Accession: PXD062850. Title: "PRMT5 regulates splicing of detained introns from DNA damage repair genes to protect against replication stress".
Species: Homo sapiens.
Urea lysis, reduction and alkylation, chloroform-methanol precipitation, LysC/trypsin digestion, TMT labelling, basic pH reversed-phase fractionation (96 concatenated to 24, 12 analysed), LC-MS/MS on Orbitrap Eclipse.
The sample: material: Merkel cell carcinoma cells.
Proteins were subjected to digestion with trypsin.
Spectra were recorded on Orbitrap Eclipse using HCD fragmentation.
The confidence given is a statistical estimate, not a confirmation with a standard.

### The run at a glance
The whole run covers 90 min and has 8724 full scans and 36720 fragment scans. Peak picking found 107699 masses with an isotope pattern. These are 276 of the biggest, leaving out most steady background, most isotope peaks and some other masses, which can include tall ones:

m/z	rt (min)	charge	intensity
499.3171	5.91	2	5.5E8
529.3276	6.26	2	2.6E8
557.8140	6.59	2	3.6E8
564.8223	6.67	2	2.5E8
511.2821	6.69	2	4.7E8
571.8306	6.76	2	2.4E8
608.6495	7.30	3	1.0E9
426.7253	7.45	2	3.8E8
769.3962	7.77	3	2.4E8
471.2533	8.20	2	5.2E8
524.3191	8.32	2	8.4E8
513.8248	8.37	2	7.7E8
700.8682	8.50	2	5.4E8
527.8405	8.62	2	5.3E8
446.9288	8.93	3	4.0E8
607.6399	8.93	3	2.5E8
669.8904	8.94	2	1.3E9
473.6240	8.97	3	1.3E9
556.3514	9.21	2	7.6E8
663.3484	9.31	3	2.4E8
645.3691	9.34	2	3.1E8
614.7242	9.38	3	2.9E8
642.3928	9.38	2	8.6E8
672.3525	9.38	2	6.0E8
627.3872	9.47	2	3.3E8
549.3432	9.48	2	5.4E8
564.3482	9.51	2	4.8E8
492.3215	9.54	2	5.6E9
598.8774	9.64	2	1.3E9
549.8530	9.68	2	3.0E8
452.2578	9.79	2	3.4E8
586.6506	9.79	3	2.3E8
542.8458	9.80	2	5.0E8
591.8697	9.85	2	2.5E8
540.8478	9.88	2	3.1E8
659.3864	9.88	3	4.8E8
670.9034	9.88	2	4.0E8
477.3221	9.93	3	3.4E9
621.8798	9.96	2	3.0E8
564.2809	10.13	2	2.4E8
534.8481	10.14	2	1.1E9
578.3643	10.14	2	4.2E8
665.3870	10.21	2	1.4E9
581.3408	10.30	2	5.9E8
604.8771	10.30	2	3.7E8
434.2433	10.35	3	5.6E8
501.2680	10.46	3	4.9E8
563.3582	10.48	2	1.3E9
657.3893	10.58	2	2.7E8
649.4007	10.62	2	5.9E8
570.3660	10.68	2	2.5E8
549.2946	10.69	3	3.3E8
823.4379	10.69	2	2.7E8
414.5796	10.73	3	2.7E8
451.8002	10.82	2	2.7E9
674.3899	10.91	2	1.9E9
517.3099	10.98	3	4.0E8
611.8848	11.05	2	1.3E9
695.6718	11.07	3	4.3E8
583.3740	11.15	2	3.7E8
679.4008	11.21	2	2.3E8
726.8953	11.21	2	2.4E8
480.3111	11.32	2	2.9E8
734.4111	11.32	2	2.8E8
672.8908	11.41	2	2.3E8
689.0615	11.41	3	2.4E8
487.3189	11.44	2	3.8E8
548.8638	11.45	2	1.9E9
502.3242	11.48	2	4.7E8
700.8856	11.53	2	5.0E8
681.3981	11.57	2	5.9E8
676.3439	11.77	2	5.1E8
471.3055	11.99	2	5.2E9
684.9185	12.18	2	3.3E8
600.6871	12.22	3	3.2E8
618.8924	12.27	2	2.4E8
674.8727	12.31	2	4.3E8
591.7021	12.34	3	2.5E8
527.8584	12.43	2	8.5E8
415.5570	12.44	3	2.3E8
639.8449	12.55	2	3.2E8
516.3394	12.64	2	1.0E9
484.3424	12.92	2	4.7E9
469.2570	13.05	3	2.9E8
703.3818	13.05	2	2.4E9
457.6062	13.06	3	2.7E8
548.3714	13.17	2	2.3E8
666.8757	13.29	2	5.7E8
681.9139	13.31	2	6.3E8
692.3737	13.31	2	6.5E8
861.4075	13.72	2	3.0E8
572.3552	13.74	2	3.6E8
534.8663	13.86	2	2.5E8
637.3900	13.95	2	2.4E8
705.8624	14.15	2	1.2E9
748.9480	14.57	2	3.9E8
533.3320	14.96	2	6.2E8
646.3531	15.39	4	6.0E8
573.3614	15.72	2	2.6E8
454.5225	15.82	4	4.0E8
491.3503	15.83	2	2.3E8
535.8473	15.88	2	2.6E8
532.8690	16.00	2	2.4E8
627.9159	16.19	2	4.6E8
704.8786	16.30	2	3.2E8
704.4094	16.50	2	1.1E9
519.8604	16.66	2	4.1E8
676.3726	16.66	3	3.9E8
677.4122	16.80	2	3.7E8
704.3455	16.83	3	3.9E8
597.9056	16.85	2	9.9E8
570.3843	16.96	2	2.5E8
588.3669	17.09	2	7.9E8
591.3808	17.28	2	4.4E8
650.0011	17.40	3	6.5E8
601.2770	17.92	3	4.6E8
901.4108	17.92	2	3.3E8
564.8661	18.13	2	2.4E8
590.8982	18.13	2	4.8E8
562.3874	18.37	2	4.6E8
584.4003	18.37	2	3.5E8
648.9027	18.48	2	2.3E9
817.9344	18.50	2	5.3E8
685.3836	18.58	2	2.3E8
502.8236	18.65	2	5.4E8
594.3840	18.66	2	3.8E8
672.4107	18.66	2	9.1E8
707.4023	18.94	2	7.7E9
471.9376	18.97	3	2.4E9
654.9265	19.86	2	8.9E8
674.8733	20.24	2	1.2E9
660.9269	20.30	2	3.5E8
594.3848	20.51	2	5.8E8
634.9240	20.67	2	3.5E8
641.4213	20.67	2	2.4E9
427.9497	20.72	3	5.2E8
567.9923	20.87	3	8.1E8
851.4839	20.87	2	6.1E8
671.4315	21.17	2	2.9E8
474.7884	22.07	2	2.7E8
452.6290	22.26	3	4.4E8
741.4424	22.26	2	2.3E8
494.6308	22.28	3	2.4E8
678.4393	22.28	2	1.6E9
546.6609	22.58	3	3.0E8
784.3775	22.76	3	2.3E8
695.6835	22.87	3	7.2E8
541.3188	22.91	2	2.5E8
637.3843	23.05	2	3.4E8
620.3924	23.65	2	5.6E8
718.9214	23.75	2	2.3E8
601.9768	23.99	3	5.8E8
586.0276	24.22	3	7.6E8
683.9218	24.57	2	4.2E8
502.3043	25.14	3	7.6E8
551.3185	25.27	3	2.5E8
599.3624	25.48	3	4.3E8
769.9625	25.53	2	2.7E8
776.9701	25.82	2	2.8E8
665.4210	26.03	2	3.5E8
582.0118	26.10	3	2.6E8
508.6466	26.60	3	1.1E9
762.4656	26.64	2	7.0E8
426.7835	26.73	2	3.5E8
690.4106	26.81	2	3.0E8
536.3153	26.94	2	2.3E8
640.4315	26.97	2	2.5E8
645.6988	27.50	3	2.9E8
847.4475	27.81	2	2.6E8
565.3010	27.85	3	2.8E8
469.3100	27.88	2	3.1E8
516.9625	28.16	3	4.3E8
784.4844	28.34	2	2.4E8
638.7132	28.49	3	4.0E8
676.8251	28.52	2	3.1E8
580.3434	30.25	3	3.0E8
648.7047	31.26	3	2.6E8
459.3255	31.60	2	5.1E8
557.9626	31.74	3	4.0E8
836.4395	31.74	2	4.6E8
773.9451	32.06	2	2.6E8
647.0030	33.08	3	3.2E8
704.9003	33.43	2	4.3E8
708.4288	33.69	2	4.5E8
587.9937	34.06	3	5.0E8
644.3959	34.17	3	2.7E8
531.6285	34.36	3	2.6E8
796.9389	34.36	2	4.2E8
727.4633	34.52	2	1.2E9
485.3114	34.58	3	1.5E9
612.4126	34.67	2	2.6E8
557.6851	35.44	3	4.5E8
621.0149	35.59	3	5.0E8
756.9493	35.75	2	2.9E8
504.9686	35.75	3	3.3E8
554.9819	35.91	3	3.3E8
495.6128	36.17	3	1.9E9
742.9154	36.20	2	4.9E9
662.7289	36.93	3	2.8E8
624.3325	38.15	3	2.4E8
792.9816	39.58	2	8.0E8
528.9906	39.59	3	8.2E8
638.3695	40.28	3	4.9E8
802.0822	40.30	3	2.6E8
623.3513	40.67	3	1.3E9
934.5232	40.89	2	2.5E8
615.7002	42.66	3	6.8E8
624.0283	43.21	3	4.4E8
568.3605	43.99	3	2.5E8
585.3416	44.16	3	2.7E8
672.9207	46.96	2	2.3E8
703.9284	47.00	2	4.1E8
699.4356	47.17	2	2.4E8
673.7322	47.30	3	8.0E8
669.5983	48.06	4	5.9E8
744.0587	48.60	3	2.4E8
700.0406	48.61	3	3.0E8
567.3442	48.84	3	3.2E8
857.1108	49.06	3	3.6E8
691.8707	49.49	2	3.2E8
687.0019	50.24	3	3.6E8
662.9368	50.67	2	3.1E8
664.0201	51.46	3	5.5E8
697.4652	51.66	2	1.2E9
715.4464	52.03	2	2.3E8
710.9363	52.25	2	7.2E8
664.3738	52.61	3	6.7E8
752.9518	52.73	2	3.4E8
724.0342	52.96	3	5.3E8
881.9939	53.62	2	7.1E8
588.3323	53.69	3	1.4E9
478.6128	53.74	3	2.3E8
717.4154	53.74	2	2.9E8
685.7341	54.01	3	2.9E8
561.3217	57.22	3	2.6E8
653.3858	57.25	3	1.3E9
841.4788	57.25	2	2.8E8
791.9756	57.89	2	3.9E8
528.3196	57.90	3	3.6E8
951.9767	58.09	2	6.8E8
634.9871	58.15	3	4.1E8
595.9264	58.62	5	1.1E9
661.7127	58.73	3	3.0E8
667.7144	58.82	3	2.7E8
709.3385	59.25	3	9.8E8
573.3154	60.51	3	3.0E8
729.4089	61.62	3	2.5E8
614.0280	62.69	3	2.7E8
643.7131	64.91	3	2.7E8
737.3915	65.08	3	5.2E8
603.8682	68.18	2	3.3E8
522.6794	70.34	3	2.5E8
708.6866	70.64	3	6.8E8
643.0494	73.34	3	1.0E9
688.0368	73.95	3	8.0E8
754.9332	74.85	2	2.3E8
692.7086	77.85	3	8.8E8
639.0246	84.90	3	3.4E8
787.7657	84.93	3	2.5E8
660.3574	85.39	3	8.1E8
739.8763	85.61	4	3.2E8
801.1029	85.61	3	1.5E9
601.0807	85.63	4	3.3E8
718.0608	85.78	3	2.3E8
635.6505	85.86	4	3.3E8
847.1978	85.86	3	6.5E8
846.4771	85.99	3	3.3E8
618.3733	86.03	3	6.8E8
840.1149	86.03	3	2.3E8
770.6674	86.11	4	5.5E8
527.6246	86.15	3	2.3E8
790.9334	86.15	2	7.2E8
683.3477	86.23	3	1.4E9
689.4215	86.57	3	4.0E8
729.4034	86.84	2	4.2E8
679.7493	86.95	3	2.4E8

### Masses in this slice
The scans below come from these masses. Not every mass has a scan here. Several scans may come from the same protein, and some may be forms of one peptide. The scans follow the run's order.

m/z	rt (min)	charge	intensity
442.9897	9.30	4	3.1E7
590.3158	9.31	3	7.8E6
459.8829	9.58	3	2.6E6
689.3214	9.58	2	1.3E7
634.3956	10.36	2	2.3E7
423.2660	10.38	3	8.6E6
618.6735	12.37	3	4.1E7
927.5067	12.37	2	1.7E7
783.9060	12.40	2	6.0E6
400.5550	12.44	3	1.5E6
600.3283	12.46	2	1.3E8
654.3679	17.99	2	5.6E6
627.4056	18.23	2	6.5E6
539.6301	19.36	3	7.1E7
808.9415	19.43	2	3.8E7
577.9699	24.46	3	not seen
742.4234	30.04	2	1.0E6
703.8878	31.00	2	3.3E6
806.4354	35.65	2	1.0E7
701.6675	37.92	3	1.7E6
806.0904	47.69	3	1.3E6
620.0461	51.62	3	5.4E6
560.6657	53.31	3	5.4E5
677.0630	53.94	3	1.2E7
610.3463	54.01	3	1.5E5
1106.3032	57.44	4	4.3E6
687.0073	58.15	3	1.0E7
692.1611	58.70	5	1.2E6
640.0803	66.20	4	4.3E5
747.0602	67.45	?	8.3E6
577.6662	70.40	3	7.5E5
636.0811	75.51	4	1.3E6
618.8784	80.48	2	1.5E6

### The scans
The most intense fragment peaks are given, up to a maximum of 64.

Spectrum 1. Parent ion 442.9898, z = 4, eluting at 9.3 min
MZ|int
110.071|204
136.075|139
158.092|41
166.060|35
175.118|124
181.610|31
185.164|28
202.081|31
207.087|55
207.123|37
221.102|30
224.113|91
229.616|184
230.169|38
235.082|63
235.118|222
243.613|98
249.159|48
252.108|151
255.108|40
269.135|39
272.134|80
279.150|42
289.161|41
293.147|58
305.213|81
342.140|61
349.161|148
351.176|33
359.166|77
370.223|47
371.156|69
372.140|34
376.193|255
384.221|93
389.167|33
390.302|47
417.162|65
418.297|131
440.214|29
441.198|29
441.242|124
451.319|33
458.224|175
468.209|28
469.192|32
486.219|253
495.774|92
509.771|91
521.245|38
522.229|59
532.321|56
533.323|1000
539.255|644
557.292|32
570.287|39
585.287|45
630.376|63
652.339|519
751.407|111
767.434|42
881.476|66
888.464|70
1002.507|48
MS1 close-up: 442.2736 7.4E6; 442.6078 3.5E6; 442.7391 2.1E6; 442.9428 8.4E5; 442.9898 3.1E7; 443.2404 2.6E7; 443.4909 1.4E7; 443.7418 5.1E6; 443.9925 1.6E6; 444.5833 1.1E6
Ion assignments: 110.071 = Imm-H, 136.075 = Imm-Y, 158.092 = y(1)-NH3, 175.118 = y(1), 202.081 = internal SN, 207.123 = internal PH-CO, 224.113 = internal HN-CO, 235.118 = internal PH, 252.108 = internal HN, 272.134 = y(2)-NH3, 289.161 = y(2), 305.213 = intact tag, 349.161 = internal PHN, 351.176 = internal NHV, 359.166 = y(3)-NH3, 376.193 = y(3), 384.221 = b(4) 2+, 389.167 = internal HNH, 390.302 = a(1), 418.297 = b(1), 441.242 = b(5) 2+, 486.219 = internal PHNH, 509.771 = b(6) 2+, 521.245 = y(4)-H2O, 522.229 = y(4)-NH3, 533.323 = b(2), 539.255 = y(4), 570.287 = y(9) 2+, 585.287 = internal PHNHV, 630.376 = b(3), 652.339 = y(5), 751.407 = y(6), 767.434 = b(4), 881.476 = b(5), 888.464 = y(7), 1002.507 = y(8)
Peptide: (tmtpro)-LDPHNHVLYSNR
Confidence: 0.99
Protein: Stress-induced-phosphoprotein 1 (STIP1, P31948)

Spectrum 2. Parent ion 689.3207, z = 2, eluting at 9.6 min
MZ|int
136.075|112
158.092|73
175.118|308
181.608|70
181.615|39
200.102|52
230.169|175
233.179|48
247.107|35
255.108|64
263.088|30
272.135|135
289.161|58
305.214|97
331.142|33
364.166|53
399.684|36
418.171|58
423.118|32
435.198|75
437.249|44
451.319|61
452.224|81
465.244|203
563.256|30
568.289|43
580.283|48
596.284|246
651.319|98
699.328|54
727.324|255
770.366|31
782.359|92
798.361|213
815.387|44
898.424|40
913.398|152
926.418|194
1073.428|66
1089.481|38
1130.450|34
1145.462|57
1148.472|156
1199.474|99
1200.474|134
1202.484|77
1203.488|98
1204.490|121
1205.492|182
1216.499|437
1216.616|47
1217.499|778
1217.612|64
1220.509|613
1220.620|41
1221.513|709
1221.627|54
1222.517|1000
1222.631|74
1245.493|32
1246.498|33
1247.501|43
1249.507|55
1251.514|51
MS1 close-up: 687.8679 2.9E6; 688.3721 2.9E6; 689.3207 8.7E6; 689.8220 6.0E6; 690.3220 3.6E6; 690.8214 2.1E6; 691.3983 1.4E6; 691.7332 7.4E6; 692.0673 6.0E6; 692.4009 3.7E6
Ion assignments: 136.075 = Imm-Y, 158.092 = y(1)-NH3, 175.118 = y(1), 272.135 = y(2)-NH3, 289.161 = y(2), 305.214 = intact tag, 331.142 = internal MAQ, 435.198 = y(3)-NH3, 437.249 = a(1), 452.224 = y(3), 465.244 = b(1), 563.256 = y(4)-NH3, 568.289 = a(2), 580.283 = y(4), 596.284 = b(2), 651.319 = y(5), 699.328 = a(3), 727.324 = b(3), 770.366 = a(4), 782.359 = y(6), 798.361 = b(4), 898.424 = a(5), 913.398 = y(7), 926.418 = b(5), 1089.481 = b(6)
Peptide: (tmtpro)-C(cam)MMAQYNR
Confidence: 0.99
Protein: Stress-induced-phosphoprotein 1 (STIP1, P31948)

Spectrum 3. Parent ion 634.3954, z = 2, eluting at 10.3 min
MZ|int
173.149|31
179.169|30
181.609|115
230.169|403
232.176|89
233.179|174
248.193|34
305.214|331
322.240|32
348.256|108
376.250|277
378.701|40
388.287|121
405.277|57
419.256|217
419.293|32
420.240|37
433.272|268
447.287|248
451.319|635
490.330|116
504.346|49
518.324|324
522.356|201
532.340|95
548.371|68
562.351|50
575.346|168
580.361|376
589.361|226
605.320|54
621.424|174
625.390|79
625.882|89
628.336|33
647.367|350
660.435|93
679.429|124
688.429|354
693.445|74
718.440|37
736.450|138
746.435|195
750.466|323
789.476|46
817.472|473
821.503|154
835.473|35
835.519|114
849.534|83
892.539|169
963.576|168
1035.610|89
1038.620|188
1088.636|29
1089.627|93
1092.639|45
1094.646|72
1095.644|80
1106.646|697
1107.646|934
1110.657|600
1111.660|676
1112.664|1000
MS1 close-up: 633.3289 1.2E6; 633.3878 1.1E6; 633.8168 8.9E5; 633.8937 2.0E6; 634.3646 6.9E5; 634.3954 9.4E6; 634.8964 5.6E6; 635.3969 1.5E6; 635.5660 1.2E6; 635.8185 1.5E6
Ion assignments: 305.214 = intact tag, 348.256 = a(1), 376.250 = b(1), 419.293 = a(2), 447.287 = b(2), 451.319 = y(1), 490.330 = a(3), 518.324 = b(3), 562.351 = y(2)-H2O, 575.346 = b(4), 580.361 = y(2), 625.390 = precursor-H2O 2+, 625.882 = precursor-NH3 2+, 660.435 = a(5), 688.429 = b(5), 693.445 = y(3), 750.466 = y(4), 789.476 = a(6), 817.472 = b(6), 821.503 = y(5), 892.539 = y(6)
Peptide: (tmtpro)-AAAGIEK(tmtpro)
Confidence: 0.99
Protein: Large ribosomal subunit protein uL11m (MRPL11, Q9Y3B7)

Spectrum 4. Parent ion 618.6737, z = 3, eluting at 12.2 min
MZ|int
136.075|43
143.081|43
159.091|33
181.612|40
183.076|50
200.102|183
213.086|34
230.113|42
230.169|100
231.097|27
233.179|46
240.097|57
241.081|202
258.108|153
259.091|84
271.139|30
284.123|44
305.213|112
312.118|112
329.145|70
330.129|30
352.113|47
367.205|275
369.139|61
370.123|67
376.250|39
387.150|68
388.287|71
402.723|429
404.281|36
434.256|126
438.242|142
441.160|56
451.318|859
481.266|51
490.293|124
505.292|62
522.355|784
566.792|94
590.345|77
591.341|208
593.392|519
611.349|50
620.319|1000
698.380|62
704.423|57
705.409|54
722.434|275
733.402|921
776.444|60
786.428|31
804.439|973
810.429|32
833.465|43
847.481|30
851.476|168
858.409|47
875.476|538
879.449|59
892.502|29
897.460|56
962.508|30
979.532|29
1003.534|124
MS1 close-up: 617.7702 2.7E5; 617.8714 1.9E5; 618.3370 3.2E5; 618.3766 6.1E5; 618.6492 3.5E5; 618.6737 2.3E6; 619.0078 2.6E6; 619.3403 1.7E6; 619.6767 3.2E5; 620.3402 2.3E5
Ion assignments: 143.081 = internal AA, 200.102 = internal AQ, 230.113 = internal QE-CO, 231.097 = internal EE-CO, 240.097 = internal QE-H2O, 241.081 = internal EE-H2O, 258.108 = internal QE, 259.091 = internal EE, 271.139 = internal AAQ, 305.213 = intact tag, 312.118 = internal EEA-H2O, 329.145 = internal AQE, 330.129 = internal EEA, 369.139 = internal QEE-H2O, 387.150 = internal QEE, 434.256 = b(1), 451.318 = y(1), 481.266 = y(6)-H2O 2+, 505.292 = b(2), 522.355 = y(2), 593.392 = y(3), 620.319 = b(3), 704.423 = y(4)-H2O, 705.409 = y(4)-NH3, 722.434 = y(4), 733.402 = b(4), 776.444 = a(5), 786.428 = b(5)-H2O, 804.439 = b(5), 833.465 = y(5)-H2O, 847.481 = a(6), 851.476 = y(5), 875.476 = b(6), 962.508 = y(6)-NH3, 979.532 = y(6), 1003.534 = b(7)
Peptide: (tmtpro)-EADLAAQEEAAK(tmtpro)
Confidence: 0.99
Protein: Large ribosomal subunit protein uL11m (MRPL11, Q9Y3B7)

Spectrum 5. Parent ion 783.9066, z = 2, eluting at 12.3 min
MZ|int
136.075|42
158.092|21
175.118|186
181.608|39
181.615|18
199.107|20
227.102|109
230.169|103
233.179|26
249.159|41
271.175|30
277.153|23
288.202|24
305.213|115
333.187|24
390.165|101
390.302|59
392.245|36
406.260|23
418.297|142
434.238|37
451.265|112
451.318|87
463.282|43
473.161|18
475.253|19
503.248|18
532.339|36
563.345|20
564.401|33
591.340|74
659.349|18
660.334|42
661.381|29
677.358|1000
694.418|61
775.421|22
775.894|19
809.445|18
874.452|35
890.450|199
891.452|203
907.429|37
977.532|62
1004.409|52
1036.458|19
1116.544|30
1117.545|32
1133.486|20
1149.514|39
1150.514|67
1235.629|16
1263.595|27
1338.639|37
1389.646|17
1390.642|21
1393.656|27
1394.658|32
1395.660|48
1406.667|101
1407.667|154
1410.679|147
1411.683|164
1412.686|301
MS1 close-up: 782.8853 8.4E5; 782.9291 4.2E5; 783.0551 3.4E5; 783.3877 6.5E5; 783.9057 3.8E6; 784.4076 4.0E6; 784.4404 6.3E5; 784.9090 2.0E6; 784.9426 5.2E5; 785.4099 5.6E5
Ion assignments: 136.075 = Imm-Y, 158.092 = y(1)-NH3, 175.118 = y(1), 199.107 = internal PE-CO, 227.102 = internal PE, 249.159 = internal YI-CO, 271.175 = y(2)-NH3, 277.153 = internal YI, 288.202 = y(2), 305.213 = intact tag, 390.165 = internal PEY, 390.302 = a(1), 418.297 = b(1), 434.238 = y(3)-NH3, 451.265 = y(3), 473.161 = internal NEND, 503.248 = internal PEYI, 532.339 = b(2), 659.349 = y(5)-H2O, 660.334 = y(5)-NH3, 661.381 = b(3), 677.358 = y(5), 775.421 = b(4), 890.450 = b(5), 891.452 = b(5) isotope, 1116.544 = b(7), 1117.545 = b(7) isotope, 1149.514 = y(9)
Peptide: (tmtpro)-INENDPEYIR
Confidence: 0.99
Protein: Gamma-adducin (ADD3, Q9UEY8)

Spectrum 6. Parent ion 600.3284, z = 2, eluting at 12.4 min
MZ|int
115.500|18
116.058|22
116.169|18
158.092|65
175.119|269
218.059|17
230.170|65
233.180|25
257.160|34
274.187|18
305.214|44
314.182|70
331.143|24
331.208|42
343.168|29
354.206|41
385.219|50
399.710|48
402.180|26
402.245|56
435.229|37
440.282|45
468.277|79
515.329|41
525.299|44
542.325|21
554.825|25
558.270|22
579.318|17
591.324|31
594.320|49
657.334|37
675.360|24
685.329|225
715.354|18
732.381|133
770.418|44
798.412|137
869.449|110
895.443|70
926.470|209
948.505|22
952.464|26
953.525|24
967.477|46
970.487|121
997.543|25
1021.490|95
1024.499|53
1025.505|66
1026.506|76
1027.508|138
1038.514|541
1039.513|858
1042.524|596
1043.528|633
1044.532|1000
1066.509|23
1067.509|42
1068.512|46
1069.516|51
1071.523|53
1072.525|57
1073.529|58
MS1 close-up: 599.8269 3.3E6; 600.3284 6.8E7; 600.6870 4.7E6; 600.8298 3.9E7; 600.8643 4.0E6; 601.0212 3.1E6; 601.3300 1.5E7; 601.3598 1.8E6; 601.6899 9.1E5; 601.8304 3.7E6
Ion assignments: 158.092 = y(1)-NH3, 175.119 = y(1), 257.160 = y(2)-NH3, 274.187 = y(2), 305.214 = intact tag, 314.182 = y(3)-NH3, 331.143 = internal GC(cam)L, 331.208 = y(3), 385.219 = y(4)-NH3, 402.180 = internal GC(cam)LA, 402.245 = y(4), 440.282 = a(1), 468.277 = b(1), 515.329 = y(5), 525.299 = b(2), 591.324 = precursor-H2O 2+, 657.334 = a(3), 675.360 = y(6), 685.329 = b(3), 715.354 = y(7)-NH3, 732.381 = y(7), 770.418 = a(4), 798.412 = b(4), 869.449 = b(5), 926.470 = b(6)
Peptide: (tmtpro)-YGC(cam)LAGVR
Confidence: 0.99
Protein: Protein RCC2 (RCC2, Q9P258)

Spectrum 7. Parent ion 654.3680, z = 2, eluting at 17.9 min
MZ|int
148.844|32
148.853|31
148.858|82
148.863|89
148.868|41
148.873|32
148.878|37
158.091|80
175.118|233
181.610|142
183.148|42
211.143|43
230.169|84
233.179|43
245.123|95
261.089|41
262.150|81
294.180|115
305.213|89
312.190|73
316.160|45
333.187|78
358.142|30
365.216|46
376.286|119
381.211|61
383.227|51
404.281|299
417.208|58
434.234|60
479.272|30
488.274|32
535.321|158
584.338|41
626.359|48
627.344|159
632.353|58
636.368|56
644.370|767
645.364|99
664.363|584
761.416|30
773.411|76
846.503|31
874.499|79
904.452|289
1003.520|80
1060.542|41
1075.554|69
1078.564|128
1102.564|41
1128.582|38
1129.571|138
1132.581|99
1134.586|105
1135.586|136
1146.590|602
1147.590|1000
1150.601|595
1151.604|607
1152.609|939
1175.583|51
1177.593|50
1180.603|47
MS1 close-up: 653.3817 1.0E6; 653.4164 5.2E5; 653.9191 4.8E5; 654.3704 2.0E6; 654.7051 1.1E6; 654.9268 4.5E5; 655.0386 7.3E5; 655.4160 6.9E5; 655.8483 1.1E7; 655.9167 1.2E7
Ion assignments: 158.091 = y(1)-NH3, 175.118 = y(1), 245.123 = y(2)-NH3, 262.150 = y(2), 294.180 = internal PLT-H2O, 305.213 = intact tag, 312.190 = internal PLT, 316.160 = y(3)-NH3, 333.187 = y(3), 358.142 = internal MEP, 376.286 = a(1), 383.227 = internal PLTA, 404.281 = b(1), 417.208 = y(4)-NH3, 434.234 = y(4), 535.321 = b(2), 626.359 = y(6)-H2O, 627.344 = y(6)-NH3, 636.368 = a(3), 644.370 = y(6), 645.364 = precursor-H2O 2+, 664.363 = b(3), 761.416 = b(4), 773.411 = y(7), 846.503 = a(5), 874.499 = b(5), 904.452 = y(8)
Peptide: (tmtpro)-VMEPLTASR
Confidence: 0.99
Protein: Suppressor of SWI4 1 homolog (PPAN, Q9NQ55)

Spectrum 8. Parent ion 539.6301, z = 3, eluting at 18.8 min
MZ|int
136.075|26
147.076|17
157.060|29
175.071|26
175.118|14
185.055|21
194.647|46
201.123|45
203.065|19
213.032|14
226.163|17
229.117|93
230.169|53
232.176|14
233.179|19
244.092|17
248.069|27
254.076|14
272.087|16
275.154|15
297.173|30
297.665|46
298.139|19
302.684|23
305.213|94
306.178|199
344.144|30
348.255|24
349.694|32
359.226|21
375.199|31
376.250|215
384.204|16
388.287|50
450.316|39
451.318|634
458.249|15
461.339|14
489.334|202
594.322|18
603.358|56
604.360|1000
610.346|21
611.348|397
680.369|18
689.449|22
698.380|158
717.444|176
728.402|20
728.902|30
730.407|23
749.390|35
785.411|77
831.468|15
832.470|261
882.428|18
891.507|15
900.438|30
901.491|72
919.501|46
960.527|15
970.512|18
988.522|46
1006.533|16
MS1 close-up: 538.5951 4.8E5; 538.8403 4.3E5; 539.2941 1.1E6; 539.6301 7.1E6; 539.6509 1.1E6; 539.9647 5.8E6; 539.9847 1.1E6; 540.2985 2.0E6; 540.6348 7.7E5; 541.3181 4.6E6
Ion assignments: 147.076 = internal SS-CO, 157.060 = internal SS-H2O, 175.071 = internal SS, 185.055 = internal DS-H2O, 201.123 = internal LD-CO, 203.065 = internal DS, 226.163 = y(1) 2+, 229.117 = internal LD, 248.069 = internal SC(cam), 297.665 = y(2)-NH3 2+, 305.213 = intact tag, 306.178 = y(2) 2+, 344.144 = internal DLD, 348.255 = a(1), 349.694 = y(3) 2+, 376.250 = b(1), 384.204 = y(4)-H2O 2+, 451.318 = y(1), 461.339 = a(2), 489.334 = b(2), 594.322 = y(2)-NH3, 604.360 = b(3), 611.348 = y(2), 680.369 = y(3)-H2O, 689.449 = a(4), 698.380 = y(3), 717.444 = b(4), 785.411 = y(4), 832.470 = b(5), 882.428 = y(5)-H2O, 891.507 = a(6), 900.438 = y(5), 901.491 = b(6)-H2O, 919.501 = b(6), 988.522 = b(7)-H2O, 1006.533 = b(7)
Peptide: (tmtpro)-ALDLDSSC(cam)K(tmtpro)
Confidence: 0.99
Protein: Stress-induced-phosphoprotein 1 (STIP1, P31948)

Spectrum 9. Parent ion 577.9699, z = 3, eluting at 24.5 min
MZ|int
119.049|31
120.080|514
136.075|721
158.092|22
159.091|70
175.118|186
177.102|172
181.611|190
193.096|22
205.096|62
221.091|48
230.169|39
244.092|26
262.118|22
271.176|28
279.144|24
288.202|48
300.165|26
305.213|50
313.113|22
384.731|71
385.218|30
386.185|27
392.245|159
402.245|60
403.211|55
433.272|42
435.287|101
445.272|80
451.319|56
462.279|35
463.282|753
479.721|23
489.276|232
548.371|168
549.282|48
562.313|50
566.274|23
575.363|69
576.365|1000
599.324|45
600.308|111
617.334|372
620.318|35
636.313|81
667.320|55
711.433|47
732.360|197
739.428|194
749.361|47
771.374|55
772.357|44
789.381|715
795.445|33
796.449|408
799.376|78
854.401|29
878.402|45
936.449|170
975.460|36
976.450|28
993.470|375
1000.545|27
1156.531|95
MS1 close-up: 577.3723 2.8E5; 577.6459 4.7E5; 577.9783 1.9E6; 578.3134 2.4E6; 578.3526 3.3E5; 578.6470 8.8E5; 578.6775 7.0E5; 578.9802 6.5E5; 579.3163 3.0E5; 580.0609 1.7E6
Ion assignments: 120.080 = Imm-F, 136.075 = Imm-Y, 158.092 = y(1)-NH3, 175.118 = y(1), 177.102 = internal GF-CO, 193.096 = internal YG-CO, 205.096 = internal GF, 221.091 = internal YG, 244.092 = internal DQ, 262.118 = internal GFG, 271.176 = y(2)-NH3, 288.202 = y(2), 300.165 = y(5)-H2O 2+, 305.213 = intact tag, 385.218 = y(3)-NH3, 386.185 = y(7)-H2O 2+, 392.245 = b(1), 402.245 = y(3), 435.287 = a(2), 445.272 = b(2)-H2O, 463.282 = b(2), 489.276 = y(4), 548.371 = a(3), 576.365 = b(3), 599.324 = y(5)-H2O, 600.308 = y(5)-NH3, 617.334 = y(5), 711.433 = a(4), 732.360 = y(6), 739.428 = b(4), 771.374 = y(7)-H2O, 772.357 = y(7)-NH3, 789.381 = y(7), 796.449 = b(5), 936.449 = y(8), 975.460 = y(9)-H2O, 976.450 = y(9)-NH3, 993.470 = y(9), 1000.545 = b(7), 1156.531 = y(10)
Peptide: (tmtpro)-SAIYGFGDQSNLR
Confidence: 0.99
Protein: Saccharopine dehydrogenase-like oxidoreductase (SCCPDH, Q8NBX0)

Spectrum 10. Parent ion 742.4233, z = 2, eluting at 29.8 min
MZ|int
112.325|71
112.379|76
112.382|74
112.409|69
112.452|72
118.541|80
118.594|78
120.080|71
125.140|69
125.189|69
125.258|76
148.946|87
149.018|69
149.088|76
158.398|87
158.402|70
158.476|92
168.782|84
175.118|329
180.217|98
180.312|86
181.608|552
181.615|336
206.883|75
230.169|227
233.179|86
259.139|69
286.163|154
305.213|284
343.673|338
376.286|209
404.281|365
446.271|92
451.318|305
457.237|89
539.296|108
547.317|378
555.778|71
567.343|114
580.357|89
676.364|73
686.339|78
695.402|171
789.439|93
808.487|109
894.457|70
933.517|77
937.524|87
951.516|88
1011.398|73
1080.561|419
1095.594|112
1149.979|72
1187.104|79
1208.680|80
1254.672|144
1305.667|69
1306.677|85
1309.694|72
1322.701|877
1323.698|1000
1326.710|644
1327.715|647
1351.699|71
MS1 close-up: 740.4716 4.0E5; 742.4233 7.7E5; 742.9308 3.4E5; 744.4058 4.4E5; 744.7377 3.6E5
Ion assignments: 175.118 = y(1), 259.139 = y(2)-NH3, 305.213 = intact tag, 376.286 = a(1), 404.281 = b(1), 446.271 = y(4), 547.317 = y(5), 567.343 = b(2), 676.364 = y(6), 695.402 = b(3), 789.439 = y(7), 808.487 = b(4), 937.524 = b(5), 1080.561 = y(9), 1095.594 = b(7), 1208.680 = b(8)
Peptide: (tmtpro)-VYQLETGLTR
Confidence: 0.99
Protein: Chondroitin sulfate N-acetylgalactosaminyltransferase 1 (CSGALNACT1, Q8TDX6)

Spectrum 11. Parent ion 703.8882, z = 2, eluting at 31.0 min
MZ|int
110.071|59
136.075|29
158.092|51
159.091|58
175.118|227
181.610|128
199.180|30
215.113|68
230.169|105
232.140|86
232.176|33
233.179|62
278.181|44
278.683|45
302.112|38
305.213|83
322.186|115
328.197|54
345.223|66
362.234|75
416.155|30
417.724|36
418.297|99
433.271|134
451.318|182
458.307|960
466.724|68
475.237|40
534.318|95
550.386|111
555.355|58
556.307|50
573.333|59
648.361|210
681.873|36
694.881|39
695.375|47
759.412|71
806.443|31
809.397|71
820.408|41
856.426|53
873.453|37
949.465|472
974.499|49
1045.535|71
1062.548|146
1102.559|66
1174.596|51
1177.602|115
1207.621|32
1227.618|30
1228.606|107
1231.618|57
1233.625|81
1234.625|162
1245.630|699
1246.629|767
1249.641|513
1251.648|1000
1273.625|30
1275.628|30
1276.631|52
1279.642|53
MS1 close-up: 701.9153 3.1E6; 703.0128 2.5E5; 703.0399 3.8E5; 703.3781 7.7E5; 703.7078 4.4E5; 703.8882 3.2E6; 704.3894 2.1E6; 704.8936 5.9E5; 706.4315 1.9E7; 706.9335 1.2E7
Ion assignments: 158.092 = y(1)-NH3, 159.091 = Imm-W, 175.118 = y(1), 215.113 = y(2)-NH3, 232.140 = y(2), 305.213 = intact tag, 328.197 = y(3)-NH3, 345.223 = y(3), 362.234 = b(1), 416.155 = internal NWD, 433.271 = b(2), 458.307 = y(4), 534.318 = b(3), 556.307 = y(5)-NH3, 573.333 = y(5), 648.361 = b(4), 694.881 = precursor-H2O 2+, 695.375 = precursor-NH3 2+, 759.412 = y(6), 856.426 = y(7)-NH3, 873.453 = y(7), 949.465 = b(6), 974.499 = y(8), 1045.535 = y(9), 1062.548 = b(7)
Peptide: (tmtpro)-GATNWDLIGR
Confidence: 0.99
Protein: Protein RCC2 (RCC2, Q9P258)

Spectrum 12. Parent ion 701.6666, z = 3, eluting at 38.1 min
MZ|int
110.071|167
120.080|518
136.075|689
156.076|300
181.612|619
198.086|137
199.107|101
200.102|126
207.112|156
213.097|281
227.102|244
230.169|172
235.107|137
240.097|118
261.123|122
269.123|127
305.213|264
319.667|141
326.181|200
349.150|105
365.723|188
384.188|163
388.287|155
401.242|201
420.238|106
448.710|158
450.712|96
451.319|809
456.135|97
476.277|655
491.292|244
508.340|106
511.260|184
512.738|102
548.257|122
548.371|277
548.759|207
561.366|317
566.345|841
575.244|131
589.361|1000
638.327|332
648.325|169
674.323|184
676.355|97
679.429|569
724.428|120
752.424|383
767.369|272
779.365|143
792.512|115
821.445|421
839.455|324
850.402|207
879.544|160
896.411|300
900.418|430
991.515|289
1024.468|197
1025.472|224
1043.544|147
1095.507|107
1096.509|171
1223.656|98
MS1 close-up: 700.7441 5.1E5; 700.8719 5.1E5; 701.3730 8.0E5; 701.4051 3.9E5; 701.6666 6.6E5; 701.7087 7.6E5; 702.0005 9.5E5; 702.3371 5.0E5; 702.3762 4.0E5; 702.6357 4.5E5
Ion assignments: 110.071 = Imm-H, 120.080 = Imm-F, 136.075 = Imm-Y, 156.076 = y(1), 213.097 = y(2), 305.213 = intact tag, 326.181 = y(3), 349.150 = internal YGQ, 450.712 = y(8) 2+, 476.277 = b(2), 511.260 = y(5), 561.366 = a(3), 575.244 = internal PEYGQ, 589.361 = b(3), 674.323 = y(6), 724.428 = a(4), 752.424 = b(4), 821.445 = b(5)-H2O, 839.455 = b(5), 900.418 = y(8), 1043.544 = b(7)
Peptide: (tmtpro)-GNLYSFGC(cam)PEYGQLGH
Confidence: 0.99
Protein: Protein RCC2 (RCC2, Q9P258)

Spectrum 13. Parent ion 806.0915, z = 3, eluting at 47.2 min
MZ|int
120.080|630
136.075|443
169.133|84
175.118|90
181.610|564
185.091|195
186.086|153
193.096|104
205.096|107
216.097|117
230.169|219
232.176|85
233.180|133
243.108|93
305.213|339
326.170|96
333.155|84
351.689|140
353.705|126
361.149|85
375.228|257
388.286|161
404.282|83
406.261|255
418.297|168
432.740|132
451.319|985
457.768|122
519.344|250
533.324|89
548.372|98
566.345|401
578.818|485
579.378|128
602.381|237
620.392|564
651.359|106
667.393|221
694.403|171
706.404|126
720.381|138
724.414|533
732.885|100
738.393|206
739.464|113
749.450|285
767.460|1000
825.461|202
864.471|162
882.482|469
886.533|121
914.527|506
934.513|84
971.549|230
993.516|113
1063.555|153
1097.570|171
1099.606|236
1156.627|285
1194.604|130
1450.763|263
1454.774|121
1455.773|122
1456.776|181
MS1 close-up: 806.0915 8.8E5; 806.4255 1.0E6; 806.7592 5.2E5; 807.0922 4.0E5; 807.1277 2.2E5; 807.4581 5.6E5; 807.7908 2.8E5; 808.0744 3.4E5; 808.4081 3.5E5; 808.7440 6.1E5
Ion assignments: 120.080 = Imm-F, 136.075 = Imm-Y, 186.086 = internal GQ, 205.096 = internal FG, 216.097 = internal SQ, 243.108 = internal GQG, 305.213 = intact tag, 333.155 = internal FGQ, 353.705 = y(4)-H2O 2+, 406.261 = b(1), 432.740 = y(6)-H2O 2+, 451.319 = y(1), 519.344 = b(2), 566.345 = y(2), 602.381 = b(3)-H2O, 620.392 = b(3), 667.393 = y(3), 706.404 = y(4)-H2O, 724.414 = y(4), 739.464 = a(4), 749.450 = b(4)-H2O, 767.460 = b(4), 825.461 = y(5), 864.471 = y(6)-H2O, 882.482 = y(6), 886.533 = a(5), 914.527 = b(5), 971.549 = b(6), 993.516 = y(7)-NH3, 1097.570 = y(8), 1099.606 = b(7), 1156.627 = b(8)
Peptide: (tmtpro)-TLTFFGQGYSQGTGTDK(tmtpro)
Confidence: 0.99
Protein: Saccharopine dehydrogenase-like oxidoreductase (SCCPDH, Q8NBX0)

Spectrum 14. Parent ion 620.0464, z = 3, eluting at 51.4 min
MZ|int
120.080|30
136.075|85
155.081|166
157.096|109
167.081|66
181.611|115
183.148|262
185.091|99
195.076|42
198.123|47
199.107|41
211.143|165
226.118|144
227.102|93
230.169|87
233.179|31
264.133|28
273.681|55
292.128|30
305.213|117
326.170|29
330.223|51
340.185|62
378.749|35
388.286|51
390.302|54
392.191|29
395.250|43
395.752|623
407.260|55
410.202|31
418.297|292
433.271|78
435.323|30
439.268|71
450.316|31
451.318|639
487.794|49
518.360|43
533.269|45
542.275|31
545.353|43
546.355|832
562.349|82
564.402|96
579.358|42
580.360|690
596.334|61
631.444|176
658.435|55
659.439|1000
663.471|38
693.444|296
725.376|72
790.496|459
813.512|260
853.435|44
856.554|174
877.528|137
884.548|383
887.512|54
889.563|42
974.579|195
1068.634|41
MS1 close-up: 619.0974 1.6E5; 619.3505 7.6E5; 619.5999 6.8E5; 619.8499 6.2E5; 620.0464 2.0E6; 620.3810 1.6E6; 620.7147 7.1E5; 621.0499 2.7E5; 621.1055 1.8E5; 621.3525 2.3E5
Ion assignments: 155.081 = internal PG, 157.096 = internal PS-CO, 167.081 = internal PS-H2O, 183.148 = internal LP-CO, 185.091 = internal PS, 211.143 = internal LP, 226.118 = internal PGA, 305.213 = intact tag, 340.185 = internal PLE, 390.302 = a(1), 395.752 = y(4) 2+, 410.202 = internal PGAPS, 418.297 = b(1), 439.268 = y(5) 2+, 451.318 = y(1), 487.794 = y(6) 2+, 518.360 = a(2), 546.355 = b(2), 562.349 = y(2)-H2O, 580.360 = y(2), 631.444 = a(3), 659.439 = b(3), 693.444 = y(3), 790.496 = y(4), 813.512 = b(5), 856.554 = a(6), 877.528 = y(5), 884.548 = b(6), 974.579 = y(6), 1068.634 = b(8)
Peptide: (tmtpro)-LQLPGAPSPLEK(tmtpro)
Confidence: 0.99
Protein: Proline-rich protein 14 (PRR14, Q9BWN1)

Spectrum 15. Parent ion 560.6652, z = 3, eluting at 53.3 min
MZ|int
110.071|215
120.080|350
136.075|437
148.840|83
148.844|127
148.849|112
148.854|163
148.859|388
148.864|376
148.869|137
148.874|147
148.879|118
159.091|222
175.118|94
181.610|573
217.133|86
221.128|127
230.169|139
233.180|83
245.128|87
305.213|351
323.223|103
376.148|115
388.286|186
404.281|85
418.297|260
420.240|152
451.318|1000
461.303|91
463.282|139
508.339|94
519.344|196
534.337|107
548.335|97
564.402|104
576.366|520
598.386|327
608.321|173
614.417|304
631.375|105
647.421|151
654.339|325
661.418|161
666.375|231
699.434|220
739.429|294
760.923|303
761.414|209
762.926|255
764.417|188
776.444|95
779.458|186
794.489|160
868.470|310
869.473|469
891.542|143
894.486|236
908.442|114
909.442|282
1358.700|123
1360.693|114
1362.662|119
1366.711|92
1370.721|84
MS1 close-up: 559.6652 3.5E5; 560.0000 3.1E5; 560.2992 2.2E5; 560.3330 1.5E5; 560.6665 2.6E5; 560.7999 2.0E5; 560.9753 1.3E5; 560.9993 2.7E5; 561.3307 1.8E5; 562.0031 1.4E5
Ion assignments: 120.080 = Imm-F, 136.075 = Imm-Y, 305.213 = intact tag, 451.318 = y(1), 463.282 = b(2), 576.366 = b(3), 598.386 = y(2), 699.434 = y(3), 739.429 = b(4), 868.470 = b(5)
Peptide: (tmtpro)-GTLYELTFK(tmtpro)
Confidence: 0.95
Protein: Chondroitin sulfate N-acetylgalactosaminyltransferase 1 (CSGALNACT1, Q8TDX6)

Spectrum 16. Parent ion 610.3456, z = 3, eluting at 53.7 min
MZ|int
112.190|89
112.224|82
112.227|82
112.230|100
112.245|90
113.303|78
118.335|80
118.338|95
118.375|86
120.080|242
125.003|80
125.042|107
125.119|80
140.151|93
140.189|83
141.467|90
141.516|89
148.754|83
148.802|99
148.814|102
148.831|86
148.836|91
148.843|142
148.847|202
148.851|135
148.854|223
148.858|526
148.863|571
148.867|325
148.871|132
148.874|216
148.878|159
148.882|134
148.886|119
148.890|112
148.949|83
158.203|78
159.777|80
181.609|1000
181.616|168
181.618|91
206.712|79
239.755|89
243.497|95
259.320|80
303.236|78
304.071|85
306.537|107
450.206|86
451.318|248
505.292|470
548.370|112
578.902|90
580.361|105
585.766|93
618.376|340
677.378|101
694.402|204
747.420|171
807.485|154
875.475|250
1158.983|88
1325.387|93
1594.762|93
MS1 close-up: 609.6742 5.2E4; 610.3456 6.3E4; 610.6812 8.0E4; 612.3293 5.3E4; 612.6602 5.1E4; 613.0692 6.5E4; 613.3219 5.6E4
Ion assignments: 120.080 = Imm-F, 451.318 = y(1), 505.292 = b(2), 580.361 = y(2), 618.376 = b(3), 677.378 = y(3)-NH3, 694.402 = y(3), 747.420 = b(4), 807.485 = y(4), 875.475 = b(5)
Peptide: (tmtpro)-AEIEQFLNEK(tmtpro)
Confidence: 0.99
Protein: Protein phosphatase 1 regulatory subunit 26 (PPP1R26, Q5T8A7)

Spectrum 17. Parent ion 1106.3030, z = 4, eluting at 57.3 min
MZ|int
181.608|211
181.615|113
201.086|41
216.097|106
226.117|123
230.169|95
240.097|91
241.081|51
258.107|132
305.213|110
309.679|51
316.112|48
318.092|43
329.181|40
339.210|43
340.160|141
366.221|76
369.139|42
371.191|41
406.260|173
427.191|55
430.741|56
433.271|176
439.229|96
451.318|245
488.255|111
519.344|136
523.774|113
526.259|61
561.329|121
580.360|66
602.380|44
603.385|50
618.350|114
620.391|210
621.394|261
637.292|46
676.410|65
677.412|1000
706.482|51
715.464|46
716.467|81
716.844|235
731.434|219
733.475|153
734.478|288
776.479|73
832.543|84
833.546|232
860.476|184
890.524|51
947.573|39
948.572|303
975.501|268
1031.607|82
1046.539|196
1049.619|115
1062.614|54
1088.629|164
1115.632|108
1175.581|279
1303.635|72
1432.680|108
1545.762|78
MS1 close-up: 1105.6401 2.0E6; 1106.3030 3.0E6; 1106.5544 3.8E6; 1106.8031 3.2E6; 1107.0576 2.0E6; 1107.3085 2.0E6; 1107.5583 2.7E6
Ion assignments: 201.086 = internal AE, 216.097 = internal SQ, 226.117 = internal PQ, 240.097 = internal EQ-H2O, 258.107 = internal EQ, 305.213 = intact tag, 316.112 = internal EDA, 318.092 = internal SDD, 329.181 = internal SQI, 339.210 = y(3) 2+, 340.160 = internal PQN, 371.191 = internal QEL, 427.191 = internal SPQN, 433.271 = b(1), 439.229 = internal PQNV, 451.318 = y(1), 561.329 = b(2), 580.360 = y(2), 618.350 = b(3), 677.412 = y(3), 731.434 = b(4), 776.479 = y(4), 860.476 = b(5), 890.524 = y(5), 975.501 = b(6), 1046.539 = b(7), 1115.632 = y(7), 1175.581 = b(8), 1303.635 = b(9), 1432.680 = b(10), 1545.762 = b(11)
Peptide: (tmtpro)-QQGLEDAEQELLSDDASSVSQIQSQTQSPQNVPEK(tmtpro)
Confidence: 0.99
Protein: Gamma-adducin (ADD3, Q9UEY8)

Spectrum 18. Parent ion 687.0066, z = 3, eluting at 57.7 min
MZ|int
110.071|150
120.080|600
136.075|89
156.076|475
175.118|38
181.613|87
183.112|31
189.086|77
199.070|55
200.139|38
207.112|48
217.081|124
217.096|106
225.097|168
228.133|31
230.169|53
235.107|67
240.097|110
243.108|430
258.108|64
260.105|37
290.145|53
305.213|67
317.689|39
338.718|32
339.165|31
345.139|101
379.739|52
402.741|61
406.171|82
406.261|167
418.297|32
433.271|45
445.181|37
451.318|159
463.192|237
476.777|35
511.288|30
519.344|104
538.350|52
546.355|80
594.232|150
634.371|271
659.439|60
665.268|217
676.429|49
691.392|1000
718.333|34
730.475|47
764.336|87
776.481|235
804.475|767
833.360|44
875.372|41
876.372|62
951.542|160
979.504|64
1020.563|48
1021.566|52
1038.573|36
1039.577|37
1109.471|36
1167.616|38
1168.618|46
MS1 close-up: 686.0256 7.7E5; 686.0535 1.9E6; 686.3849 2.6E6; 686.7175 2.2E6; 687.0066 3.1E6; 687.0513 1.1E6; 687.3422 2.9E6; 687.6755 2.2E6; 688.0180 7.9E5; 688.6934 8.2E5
Ion assignments: 110.071 = Imm-H, 120.080 = Imm-F, 136.075 = Imm-Y, 156.076 = y(1), 189.086 = internal SE-CO, 199.070 = internal SE-H2O, 200.139 = internal QV-CO, 207.112 = internal FS-CO, 217.081 = internal SE, 217.096 = internal FS-H2O, 225.097 = y(2)-H2O, 228.133 = internal QV, 235.107 = internal FS, 240.097 = internal EQ-H2O, 243.108 = y(2), 258.108 = internal EQ, 260.105 = internal AMG, 305.213 = intact tag, 345.139 = internal SEQ, 406.171 = y(3), 406.261 = b(1), 445.181 = y(4)-H2O, 463.192 = y(4), 519.344 = b(2), 594.232 = y(5), 634.371 = b(3), 665.268 = y(6), 691.392 = b(4), 764.336 = y(7), 776.481 = a(5), 804.475 = b(5), 875.372 = y(8)-NH3, 951.542 = b(6), 1020.563 = b(7)-H2O, 1021.566 = b(7)-H2O isotope, 1038.573 = b(7), 1039.577 = b(7) isotope, 1167.616 = b(8), 1168.618 = b(8) isotope
Peptide: (tmtpro)-TLDGIFSEQVAMGYSH
Confidence: 0.99
Protein: Protein RCC2 (RCC2, Q9P258)

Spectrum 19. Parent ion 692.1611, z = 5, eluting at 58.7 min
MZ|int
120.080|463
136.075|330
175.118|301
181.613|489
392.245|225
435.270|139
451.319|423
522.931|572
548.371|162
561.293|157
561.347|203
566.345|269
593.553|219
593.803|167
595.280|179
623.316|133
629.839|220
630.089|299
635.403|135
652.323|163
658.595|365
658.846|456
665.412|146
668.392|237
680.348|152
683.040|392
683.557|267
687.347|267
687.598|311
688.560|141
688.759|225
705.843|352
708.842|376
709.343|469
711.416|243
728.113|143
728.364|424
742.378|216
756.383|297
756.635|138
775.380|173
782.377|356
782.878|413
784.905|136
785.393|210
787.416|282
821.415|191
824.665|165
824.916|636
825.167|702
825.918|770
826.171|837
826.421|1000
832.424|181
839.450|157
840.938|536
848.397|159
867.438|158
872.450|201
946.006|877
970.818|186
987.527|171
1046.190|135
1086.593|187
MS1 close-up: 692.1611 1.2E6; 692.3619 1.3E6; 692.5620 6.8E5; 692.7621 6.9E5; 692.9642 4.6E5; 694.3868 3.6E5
Ion assignments: 120.080 = Imm-F, 136.075 = Imm-Y, 175.118 = y(1), 392.245 = b(1), 435.270 = y(3), 522.931 = b(11) 3+, 561.347 = internal PIPPR, 595.280 = internal PPRDE, 683.040 = y(16) 3+, 688.560 = precursor-H2O 5+, 688.759 = precursor-NH3 5+, 705.843 = b(10) 2+, 711.416 = y(5), 775.380 = b(11)-NH3 2+, 787.416 = y(19) 3+, 826.421 = b(5), 832.424 = b(12) 2+, 839.450 = y(20) 3+, 840.938 = y(13) 2+, 946.006 = y(15) 2+, 987.527 = y(7), 1086.593 = y(8)
Peptide: (tmtpro)-SFGTEDRPTDRPIPPRDEVFEYIIFR
Confidence: 0.99
Protein: Protein LSM14 homolog A (LSM14A, Q8ND56)

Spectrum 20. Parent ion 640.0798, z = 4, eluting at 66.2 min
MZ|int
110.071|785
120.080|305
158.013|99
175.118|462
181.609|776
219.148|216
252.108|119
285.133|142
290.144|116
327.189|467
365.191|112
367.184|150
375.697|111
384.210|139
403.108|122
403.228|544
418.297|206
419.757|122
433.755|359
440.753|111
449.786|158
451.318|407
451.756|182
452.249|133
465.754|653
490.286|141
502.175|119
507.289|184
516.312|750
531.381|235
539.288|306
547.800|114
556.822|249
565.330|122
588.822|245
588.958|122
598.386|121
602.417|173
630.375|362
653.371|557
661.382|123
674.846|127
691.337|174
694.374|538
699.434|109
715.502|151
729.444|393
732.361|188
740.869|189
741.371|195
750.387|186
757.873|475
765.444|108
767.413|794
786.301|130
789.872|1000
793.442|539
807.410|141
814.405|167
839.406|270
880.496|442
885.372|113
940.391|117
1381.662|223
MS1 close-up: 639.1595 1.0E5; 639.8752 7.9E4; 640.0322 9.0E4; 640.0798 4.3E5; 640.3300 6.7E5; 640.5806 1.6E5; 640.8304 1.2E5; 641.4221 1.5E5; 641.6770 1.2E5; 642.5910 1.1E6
Ion assignments: 110.071 = Imm-H, 120.080 = Imm-F, 175.118 = y(1), 252.108 = internal NH, 285.133 = internal HF, 290.144 = y(2), 327.189 = y(5) 2+, 365.191 = internal LNH, 375.697 = y(6)-NH3 2+, 384.210 = y(6) 2+, 403.108 = internal GDDD, 403.228 = y(3), 440.753 = y(7) 2+, 452.249 = b(1), 465.754 = b(5) 2+, 490.286 = y(8) 2+, 516.312 = y(4), 539.288 = b(6) 2+, 547.800 = y(9) 2+, 565.330 = b(2), 588.822 = b(7) 2+, 588.958 = y(15) 3+, 630.375 = b(3)-CH4SO, 653.371 = y(5), 674.846 = b(9) 2+, 691.337 = y(12) 2+, 694.374 = b(3), 729.444 = b(4)-CH4SO, 732.361 = b(10) 2+, 740.869 = y(13) 2+, 741.371 = y(13) 2+ isotope, 750.387 = y(6)-NH3, 765.444 = a(4), 767.413 = y(6), 789.872 = b(11) 2+, 793.442 = b(4), 814.405 = y(14) 2+, 839.406 = b(12) 2+, 880.496 = y(7), 1381.662 = y(12)
Peptide: (tmtpro)-M(ox)LEVHFVGDDDVLNHILDR
Confidence: 0.99
Protein: Origin recognition complex subunit 2 (ORC2, Q13416)

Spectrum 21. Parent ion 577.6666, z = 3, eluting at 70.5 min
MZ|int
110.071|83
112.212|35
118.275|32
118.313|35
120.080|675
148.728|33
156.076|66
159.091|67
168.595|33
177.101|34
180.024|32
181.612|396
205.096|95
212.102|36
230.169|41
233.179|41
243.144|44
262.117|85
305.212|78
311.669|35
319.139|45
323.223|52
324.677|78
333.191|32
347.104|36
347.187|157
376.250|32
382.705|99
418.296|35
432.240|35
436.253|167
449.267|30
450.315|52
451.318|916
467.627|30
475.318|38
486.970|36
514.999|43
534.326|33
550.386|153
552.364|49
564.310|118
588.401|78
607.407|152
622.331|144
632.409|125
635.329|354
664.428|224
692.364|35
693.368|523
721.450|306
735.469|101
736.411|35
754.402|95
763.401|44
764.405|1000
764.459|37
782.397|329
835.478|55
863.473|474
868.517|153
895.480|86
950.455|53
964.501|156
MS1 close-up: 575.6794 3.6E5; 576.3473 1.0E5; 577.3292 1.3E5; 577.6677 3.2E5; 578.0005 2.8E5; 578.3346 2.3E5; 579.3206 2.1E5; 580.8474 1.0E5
Ion assignments: 120.080 = Imm-F, 159.091 = Imm-W, 177.101 = internal FG-CO, 205.096 = internal FG, 262.117 = internal FGG, 305.212 = intact tag, 319.139 = internal FGGG, 436.253 = b(1), 451.318 = y(1), 550.386 = y(2), 607.407 = y(3), 622.331 = b(2), 664.428 = y(4), 693.368 = b(3), 721.450 = y(5), 736.411 = a(4), 764.405 = b(4), 835.478 = a(5), 863.473 = b(5), 868.517 = y(6)
Peptide: (tmtpro)-MWAAVFGGGVK(tmtpro)
Confidence: 0.99
Protein: DmX-like protein 2 (DMXL2, Q8TDJ6)

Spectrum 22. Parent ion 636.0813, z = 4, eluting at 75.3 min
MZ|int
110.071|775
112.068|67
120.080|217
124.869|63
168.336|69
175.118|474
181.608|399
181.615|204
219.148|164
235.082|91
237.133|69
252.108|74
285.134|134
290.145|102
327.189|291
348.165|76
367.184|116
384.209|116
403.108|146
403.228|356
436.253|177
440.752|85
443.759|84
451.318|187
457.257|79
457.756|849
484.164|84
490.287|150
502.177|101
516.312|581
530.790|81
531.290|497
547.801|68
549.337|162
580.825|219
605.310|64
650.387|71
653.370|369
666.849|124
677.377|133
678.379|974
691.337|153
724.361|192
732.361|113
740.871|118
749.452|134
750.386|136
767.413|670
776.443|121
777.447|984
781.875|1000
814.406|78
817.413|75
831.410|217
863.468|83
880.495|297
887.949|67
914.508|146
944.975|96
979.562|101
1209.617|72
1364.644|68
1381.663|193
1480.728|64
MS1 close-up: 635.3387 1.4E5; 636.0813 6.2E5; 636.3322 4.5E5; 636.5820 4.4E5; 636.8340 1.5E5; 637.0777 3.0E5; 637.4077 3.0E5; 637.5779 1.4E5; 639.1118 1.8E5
Against scan 20, the neutral mass is about 15.99 Da lighter. The peaks in common include that scan's y(7), y(7) 2+, y(8) 2+, y(9) 2+, y(12), y(12) 2+, y(13) 2+ and y(14) 2+. Shifted by that mass, divided by the ion's charge: scan 20's b(1) to 436.253, b(2) to 549.337, b(3) to 678.379, b(4) to 777.447, b(5) 2+ to 457.756.
Ion assignments: 110.071 = Imm-H, 120.080 = Imm-F, 175.118 = y(1), 237.133 = internal VH, 252.108 = internal NH, 285.134 = internal HF, 290.145 = y(2), 327.189 = y(5) 2+, 384.209 = y(6) 2+, 403.108 = internal GDDD, 403.228 = y(3), 436.253 = b(1), 440.752 = y(7) 2+, 457.756 = b(5) 2+, 490.287 = y(8) 2+, 516.312 = y(4), 531.290 = b(6) 2+, 547.801 = y(9) 2+, 549.337 = b(2), 580.825 = b(7) 2+, 605.310 = y(10) 2+, 650.387 = a(3), 653.370 = y(5), 666.849 = b(9) 2+, 678.379 = b(3), 691.337 = y(12) 2+, 724.361 = b(10) 2+, 732.361 = y(13)-NH3 2+, 740.871 = y(13) 2+, 749.452 = a(4), 750.386 = y(6)-NH3, 767.413 = y(6), 777.447 = b(4), 781.875 = b(11) 2+, 814.406 = y(14) 2+, 831.410 = b(12) 2+, 863.468 = y(7)-NH3, 880.495 = y(7), 887.949 = b(13) 2+, 914.508 = b(5), 944.975 = b(14) 2+, 979.562 = y(8), 1209.617 = y(10), 1364.644 = y(12)-NH3, 1381.663 = y(12), 1480.728 = y(13)
Peptide: (tmtpro)-MLEVHFVGDDDVLNHILDR
Confidence: 0.99
Protein: Origin recognition complex subunit 2 (ORC2, Q13416)

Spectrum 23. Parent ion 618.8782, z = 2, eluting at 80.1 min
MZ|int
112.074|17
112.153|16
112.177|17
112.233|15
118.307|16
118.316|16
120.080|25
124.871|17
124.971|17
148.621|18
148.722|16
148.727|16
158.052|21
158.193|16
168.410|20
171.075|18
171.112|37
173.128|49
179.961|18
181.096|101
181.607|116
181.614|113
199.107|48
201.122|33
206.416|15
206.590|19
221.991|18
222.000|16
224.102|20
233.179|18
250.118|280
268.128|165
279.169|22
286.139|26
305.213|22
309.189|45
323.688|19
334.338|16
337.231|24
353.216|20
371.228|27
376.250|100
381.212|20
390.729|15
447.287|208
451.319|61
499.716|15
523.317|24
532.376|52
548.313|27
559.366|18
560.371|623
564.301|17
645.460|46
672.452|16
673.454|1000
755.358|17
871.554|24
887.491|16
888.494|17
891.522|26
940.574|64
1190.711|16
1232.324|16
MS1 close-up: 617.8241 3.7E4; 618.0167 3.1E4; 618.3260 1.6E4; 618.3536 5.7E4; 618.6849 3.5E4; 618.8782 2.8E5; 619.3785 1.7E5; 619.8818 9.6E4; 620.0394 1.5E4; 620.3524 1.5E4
Ion assignments: none
Peptide: no reliable match

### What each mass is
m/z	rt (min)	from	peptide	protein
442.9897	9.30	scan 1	(tmtpro)-LDPHNHVLYSNR	STIP1
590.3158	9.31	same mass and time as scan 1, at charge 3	(tmtpro)-LDPHNHVLYSNR	STIP1
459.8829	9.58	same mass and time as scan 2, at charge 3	(tmtpro)-C(cam)MMAQYNR	STIP1
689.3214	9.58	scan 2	(tmtpro)-C(cam)MMAQYNR	STIP1
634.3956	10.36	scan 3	(tmtpro)-AAAGIEK(tmtpro)	MRPL11
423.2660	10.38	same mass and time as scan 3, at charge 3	(tmtpro)-AAAGIEK(tmtpro)	MRPL11
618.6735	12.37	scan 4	(tmtpro)-EADLAAQEEAAK(tmtpro)	MRPL11
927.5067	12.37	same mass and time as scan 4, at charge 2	(tmtpro)-EADLAAQEEAAK(tmtpro)	MRPL11
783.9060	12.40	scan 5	(tmtpro)-INENDPEYIR	ADD3
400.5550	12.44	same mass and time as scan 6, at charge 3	(tmtpro)-YGC(cam)LAGVR	RCC2
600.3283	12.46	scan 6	(tmtpro)-YGC(cam)LAGVR	RCC2
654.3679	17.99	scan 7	(tmtpro)-VMEPLTASR	PPAN
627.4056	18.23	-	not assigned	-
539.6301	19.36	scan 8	(tmtpro)-ALDLDSSC(cam)K(tmtpro)	STIP1
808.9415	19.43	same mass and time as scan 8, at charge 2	(tmtpro)-ALDLDSSC(cam)K(tmtpro)	STIP1
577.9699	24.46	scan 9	(tmtpro)-SAIYGFGDQSNLR	SCCPDH
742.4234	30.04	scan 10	(tmtpro)-VYQLETGLTR	CSGALNACT1
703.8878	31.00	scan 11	(tmtpro)-GATNWDLIGR	RCC2
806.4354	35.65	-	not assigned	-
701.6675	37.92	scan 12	(tmtpro)-GNLYSFGC(cam)PEYGQLGH	RCC2
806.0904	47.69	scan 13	(tmtpro)-TLTFFGQGYSQGTGTDK(tmtpro)	SCCPDH
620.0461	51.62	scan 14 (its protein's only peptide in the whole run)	(tmtpro)-LQLPGAPSPLEK(tmtpro)	PRR14 (rests on one peptide)
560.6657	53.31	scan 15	(tmtpro)-GTLYELTFK(tmtpro)	CSGALNACT1
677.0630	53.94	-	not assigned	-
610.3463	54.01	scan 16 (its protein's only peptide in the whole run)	(tmtpro)-AEIEQFLNEK(tmtpro)	PPP1R26 (rests on one peptide)
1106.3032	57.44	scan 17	(tmtpro)-QQGLEDAEQELLSDDASSVSQIQSQTQSPQNVPEK(tmtpro)	ADD3
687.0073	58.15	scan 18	(tmtpro)-TLDGIFSEQVAMGYSH	RCC2
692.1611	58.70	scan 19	(tmtpro)-SFGTEDRPTDRPIPPRDEVFEYIIFR	LSM14A
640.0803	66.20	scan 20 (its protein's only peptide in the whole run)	(tmtpro)-M(ox)LEVHFVGDDDVLNHILDR	ORC2 (rests on one peptide)
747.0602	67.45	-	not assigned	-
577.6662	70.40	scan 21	(tmtpro)-MWAAVFGGGVK(tmtpro)	DMXL2
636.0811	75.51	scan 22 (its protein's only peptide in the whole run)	(tmtpro)-MLEVHFVGDDDVLNHILDR	ORC2 (rests on one peptide)
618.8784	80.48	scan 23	not assigned	-

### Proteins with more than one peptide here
- Scans 1, 2 and 8: 3 peptides of Stress-induced-phosphoprotein 1 (STIP1, P31948). These scans cover residues 33-44, 454-462 and 471-478 of its 543 residues.
- Scans 3 and 4: 2 peptides of Large ribosomal subunit protein uL11m (MRPL11, Q9Y3B7). These scans cover residues 93-99 and 180-191 of its 192 residues.
- Scans 5 and 17: 2 peptides of Gamma-adducin (ADD3, Q9UEY8). These scans cover residues 28-37 and 573-607 of its 706 residues.
- Scans 6, 11, 12 and 18: 4 peptides of Protein RCC2 (RCC2, Q9P258). These scans cover residues 110-119, 142-149, 273-288 and 480-495 of its 522 residues.
- Scans 9 and 13: 2 peptides of Saccharopine dehydrogenase-like oxidoreductase (SCCPDH, Q8NBX0). These scans cover residues 199-211 and 337-353 of its 429 residues.
- Scans 10 and 15: 2 peptides of Chondroitin sulfate N-acetylgalactosaminyltransferase 1 (CSGALNACT1, Q8TDX6). These scans cover residues 156-165 and 221-229 of its 532 residues.